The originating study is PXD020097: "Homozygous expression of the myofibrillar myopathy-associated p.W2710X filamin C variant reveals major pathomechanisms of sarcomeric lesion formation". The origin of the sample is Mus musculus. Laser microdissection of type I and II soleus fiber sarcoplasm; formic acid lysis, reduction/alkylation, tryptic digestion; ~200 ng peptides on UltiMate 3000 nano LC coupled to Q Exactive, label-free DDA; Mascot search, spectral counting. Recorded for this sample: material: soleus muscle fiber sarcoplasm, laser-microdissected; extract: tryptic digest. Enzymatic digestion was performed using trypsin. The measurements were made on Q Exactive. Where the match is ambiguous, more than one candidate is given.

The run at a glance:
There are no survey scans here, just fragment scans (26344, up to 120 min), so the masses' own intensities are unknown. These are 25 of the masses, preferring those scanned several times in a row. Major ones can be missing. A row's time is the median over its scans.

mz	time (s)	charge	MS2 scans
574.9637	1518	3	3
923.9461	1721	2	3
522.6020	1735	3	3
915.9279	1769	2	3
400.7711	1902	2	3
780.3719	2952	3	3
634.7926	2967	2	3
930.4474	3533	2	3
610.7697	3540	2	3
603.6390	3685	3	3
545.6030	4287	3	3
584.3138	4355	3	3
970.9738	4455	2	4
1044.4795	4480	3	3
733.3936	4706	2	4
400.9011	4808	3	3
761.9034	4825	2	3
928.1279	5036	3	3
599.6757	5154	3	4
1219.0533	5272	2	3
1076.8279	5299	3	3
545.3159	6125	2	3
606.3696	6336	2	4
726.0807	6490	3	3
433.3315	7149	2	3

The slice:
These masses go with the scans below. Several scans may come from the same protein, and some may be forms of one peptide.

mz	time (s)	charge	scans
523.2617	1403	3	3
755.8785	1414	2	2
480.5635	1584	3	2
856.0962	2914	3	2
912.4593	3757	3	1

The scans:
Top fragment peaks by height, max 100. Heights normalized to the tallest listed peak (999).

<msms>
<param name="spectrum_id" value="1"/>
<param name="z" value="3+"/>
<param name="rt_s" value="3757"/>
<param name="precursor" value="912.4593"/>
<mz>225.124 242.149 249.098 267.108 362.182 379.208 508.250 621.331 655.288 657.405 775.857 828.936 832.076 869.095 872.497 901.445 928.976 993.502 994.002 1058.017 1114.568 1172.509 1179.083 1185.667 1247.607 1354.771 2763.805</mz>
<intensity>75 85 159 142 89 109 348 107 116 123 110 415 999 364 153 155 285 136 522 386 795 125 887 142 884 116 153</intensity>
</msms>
Suggested sequence: IQHELEEAEERADIAESQVNK[Formyl]LR
Certainty: very low
Other possibilities: LQHELEEAEERADIAESQVNK[Formyl]LR (very low)
From: Myosin-2 (Myh2, G3UW82) (or a close relative), if the peptide is right
Matched peaks under the best match: b2-17 (225.124), b2 (242.149), internal HE-18 (249.098), internal HE (267.108), b3-17 (362.182), b3 (379.208), b4 (508.250), b5 (621.331), y5 (657.405), b13^2 (775.857), y14^2 (828.936), y21^3 (832.076), y7 (872.497), y16^2 (928.976), y17^2 (993.502), y18^2 (1058.017), y19^2 (1114.568), y20^2 (1179.083), y10 (1185.667), y21^2 (1247.607)

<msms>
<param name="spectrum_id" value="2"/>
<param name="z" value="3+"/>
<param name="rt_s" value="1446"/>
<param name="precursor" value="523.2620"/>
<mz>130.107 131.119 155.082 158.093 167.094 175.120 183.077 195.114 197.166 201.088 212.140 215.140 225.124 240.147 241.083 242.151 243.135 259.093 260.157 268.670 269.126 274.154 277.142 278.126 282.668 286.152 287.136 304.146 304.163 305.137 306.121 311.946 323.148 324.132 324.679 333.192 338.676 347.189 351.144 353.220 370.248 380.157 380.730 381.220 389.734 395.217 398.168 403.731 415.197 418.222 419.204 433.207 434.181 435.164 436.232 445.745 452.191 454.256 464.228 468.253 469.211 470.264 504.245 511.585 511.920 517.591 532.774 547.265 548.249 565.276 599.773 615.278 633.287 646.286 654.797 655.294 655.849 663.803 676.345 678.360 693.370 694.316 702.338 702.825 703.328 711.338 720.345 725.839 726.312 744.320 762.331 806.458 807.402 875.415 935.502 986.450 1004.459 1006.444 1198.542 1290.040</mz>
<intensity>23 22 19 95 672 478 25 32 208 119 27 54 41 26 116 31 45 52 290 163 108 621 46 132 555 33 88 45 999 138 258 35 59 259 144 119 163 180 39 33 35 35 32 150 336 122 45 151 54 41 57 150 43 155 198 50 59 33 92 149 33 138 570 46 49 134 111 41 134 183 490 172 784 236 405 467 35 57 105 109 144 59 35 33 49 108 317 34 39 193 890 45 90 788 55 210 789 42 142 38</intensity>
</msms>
Suggested sequence: KIQH[Carbamidomethyl]ELEEAEER
Certainty: low
Other possibilities: KLQH[Carbamidomethyl]ELEEAEER (low)
From: Myosin-2 (Myh2, G3UW82) (or a close relative)
Matched peaks under the best match: y1-17 (158.093), y1 (175.120), internal EA-18 (183.077), internal EA (201.088), internal EL-28 (215.140), internal EL-18 (225.124), internal EE-18 (241.083), internal IQ (242.151), internal EL (243.135), internal EE (259.093), b4-17^2 (274.154), b4^2 (282.668), y2-18 (286.152), y2-17 (287.136), y2 (304.163), internal H[Carbamidomethyl]E-18 (306.121), internal QH[Carbamidomethyl] (323.148), internal H[Carbamidomethyl]E (324.132), b5-17^2 (338.676), b5^2 (347.189), b3-17 (353.220), b3 (370.248), b6-17^2 (395.217), b6^2 (403.731), y3-18 (415.197), y3 (433.207), internal QH[Carbamidomethyl]E-18 (434.181), internal IQH[Carbamidomethyl] (436.232), internal QH[Carbamidomethyl]E (452.191), b7^2 (468.253), y4 (504.245), p-17^3 (517.591), b8^2 (532.774), internal IQH[Carbamidomethyl]E (565.276), y9^2 (599.773), y5-18 (615.278), y5 (633.287), y10-18^2 (654.797), y10-17^2 (655.294), y10^2 (663.803), b5-17 (676.345), b5 (693.370), y11-18^2 (711.338), y11^2 (720.345), y6-18 (744.320), y6 (762.331), b6 (806.458), y7 (875.415), b7 (935.502), y8-18 (986.450), y8 (1004.459), y9 (1198.542)

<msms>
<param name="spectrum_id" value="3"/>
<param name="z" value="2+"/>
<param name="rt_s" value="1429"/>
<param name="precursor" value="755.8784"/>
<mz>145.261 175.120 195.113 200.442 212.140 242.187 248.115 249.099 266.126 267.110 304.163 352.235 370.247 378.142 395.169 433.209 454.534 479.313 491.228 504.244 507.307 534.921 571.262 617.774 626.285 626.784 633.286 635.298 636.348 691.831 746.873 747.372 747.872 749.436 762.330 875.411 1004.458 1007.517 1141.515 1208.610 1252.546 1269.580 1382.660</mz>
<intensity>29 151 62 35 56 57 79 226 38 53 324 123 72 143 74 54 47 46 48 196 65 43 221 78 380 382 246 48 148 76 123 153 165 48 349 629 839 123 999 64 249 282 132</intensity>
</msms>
Suggested sequence: KIQHELEEAEER
Certainty: low
Other possibilities: KLQHELEEAEER (low)
From: Myosin-2 (Myh2, G3UW82) (or a close relative)
Matched peaks under the best match: y1 (175.120), b2 (242.187), internal HE-18 (249.099), internal QH (266.126), internal HE (267.110), y2 (304.163), b3-18 (352.235), b3 (370.247), internal QHE (395.169), y3 (433.209), a4 (479.313), y4 (504.244), b4 (507.307), y9^2 (571.262), y10-18^2 (626.285), y10-17^2 (626.784), y5 (633.286), y10^2 (635.298), b5 (636.348), y11^2 (691.831), p-18^2 (746.873), p-17^2 (747.372), p-17^2 isotope (747.872), b6 (749.436), y6 (762.330), y7 (875.411), y8 (1004.458), b8 (1007.517), y9 (1141.515), y10-17 (1252.546), y10 (1269.580), y11 (1382.660)

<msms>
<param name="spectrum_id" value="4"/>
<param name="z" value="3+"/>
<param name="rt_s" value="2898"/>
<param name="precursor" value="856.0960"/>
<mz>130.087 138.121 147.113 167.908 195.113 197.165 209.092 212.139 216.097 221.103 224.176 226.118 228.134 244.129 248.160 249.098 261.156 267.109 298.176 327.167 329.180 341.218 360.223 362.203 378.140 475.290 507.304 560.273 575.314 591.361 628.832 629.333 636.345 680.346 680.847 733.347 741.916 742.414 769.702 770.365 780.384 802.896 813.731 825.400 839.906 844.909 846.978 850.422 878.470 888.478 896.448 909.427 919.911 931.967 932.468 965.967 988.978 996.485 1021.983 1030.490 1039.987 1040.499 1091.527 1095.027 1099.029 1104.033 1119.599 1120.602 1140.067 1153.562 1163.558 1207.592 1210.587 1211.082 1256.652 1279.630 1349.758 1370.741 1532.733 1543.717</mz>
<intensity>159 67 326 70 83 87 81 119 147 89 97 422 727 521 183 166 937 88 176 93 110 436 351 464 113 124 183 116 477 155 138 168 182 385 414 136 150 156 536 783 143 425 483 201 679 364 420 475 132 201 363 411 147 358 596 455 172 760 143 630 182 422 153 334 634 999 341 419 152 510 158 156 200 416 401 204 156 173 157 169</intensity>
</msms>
Suggested sequence: KIQHELEEAEERADIAESQVNK
Certainty: low
Other possibilities: KLQHELEEAEERADIAESQVNK (low)
From: Myosin-2 (Myh2, G3UW82) (or a close relative)
Matched peaks under the best match: y1-17 (130.087), y1 (147.113), internal SQ (216.097), b2-18 (224.176), y2-17 (244.129), internal HE-18 (249.098), y2 (261.156), internal HE (267.109), y3 (360.223), b4 (507.304), y5 (575.314), b5 (636.345), y12^2 (680.346), y12^2 isotope (680.847), y14^2 (780.384), b14^2 (839.906), y15^2 (844.909), p-17^3 (850.422), b7 (878.470), y8 (888.478), b15^2 (896.448), y16^2 (909.427), b16^2 (931.967), b16^2 isotope (932.468), y17^2 (965.967), b17^2 (996.485), y18-17^2 (1021.983), y18^2 (1030.490), b19-18^2 (1095.027), y19^2 (1099.029), b19^2 (1104.033), b20^2 (1153.562), b10 (1207.592), b21^2 (1210.587), y21-17^2 (1211.082)
Likely interfering peptide: VQLLHTQNTSLINTK, 2+, precursor 855.48. Ions: b2 (228.134), y2 (248.160), b3 (341.218), y3 (362.203), y4 (475.290), b5 (591.361), y10 (1119.599), y11 (1256.652)

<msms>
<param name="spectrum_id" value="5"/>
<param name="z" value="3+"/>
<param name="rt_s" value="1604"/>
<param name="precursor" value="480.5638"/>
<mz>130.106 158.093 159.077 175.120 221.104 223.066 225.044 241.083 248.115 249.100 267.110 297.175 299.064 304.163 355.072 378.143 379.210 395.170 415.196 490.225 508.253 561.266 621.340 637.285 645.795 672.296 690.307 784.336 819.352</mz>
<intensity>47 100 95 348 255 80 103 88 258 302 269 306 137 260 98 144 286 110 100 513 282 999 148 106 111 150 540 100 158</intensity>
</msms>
Suggested sequence: IQHELEEAE[Carbamidomethyl]ER
Certainty: very low
Other possibilities: LQHELEEAE[Carbamidomethyl]ER (very low)
From: Myosin-2 (Myh2, G3UW82) (or a close relative), if the peptide is right
Matched peaks under the best match: y1-17 (158.093), y1 (175.120), internal HE-18 (249.100), internal HE (267.110), y2 (304.163), b3 (379.210), internal QHE (395.170), y3 (490.225), b4 (508.253), y4 (561.266), b5 (621.340), y5-18 (672.296), y5 (690.307), y6 (819.352)

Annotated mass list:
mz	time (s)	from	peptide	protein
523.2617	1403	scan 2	KIQH[Carbamidomethyl]ELEEAEER (I or L uncertain)	Myh2 (or a close relative)
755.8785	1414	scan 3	KIQHELEEAEER (I or L uncertain)	Myh2 (or a close relative)
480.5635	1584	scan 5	IQHELEEAE[Carbamidomethyl]ER (only a guess)	Myh2 (or a close relative), if the peptide is right
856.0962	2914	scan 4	KIQHELEEAEERADIAESQVNK (I or L uncertain)	Myh2 (or a close relative)
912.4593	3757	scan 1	IQHELEEAEERADIAESQVNK[Formyl]LR (only a guess)	Myh2 (or a close relative), if the peptide is right

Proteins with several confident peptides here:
- Scans 2, 3 and 4: 2 peptides of Myosin-2 (Myh2, G3UW82). These scans cover residues 1905-1926 of its 1942 residues. Each could also come from a close relative. Scans 1 and 5 may belong here too.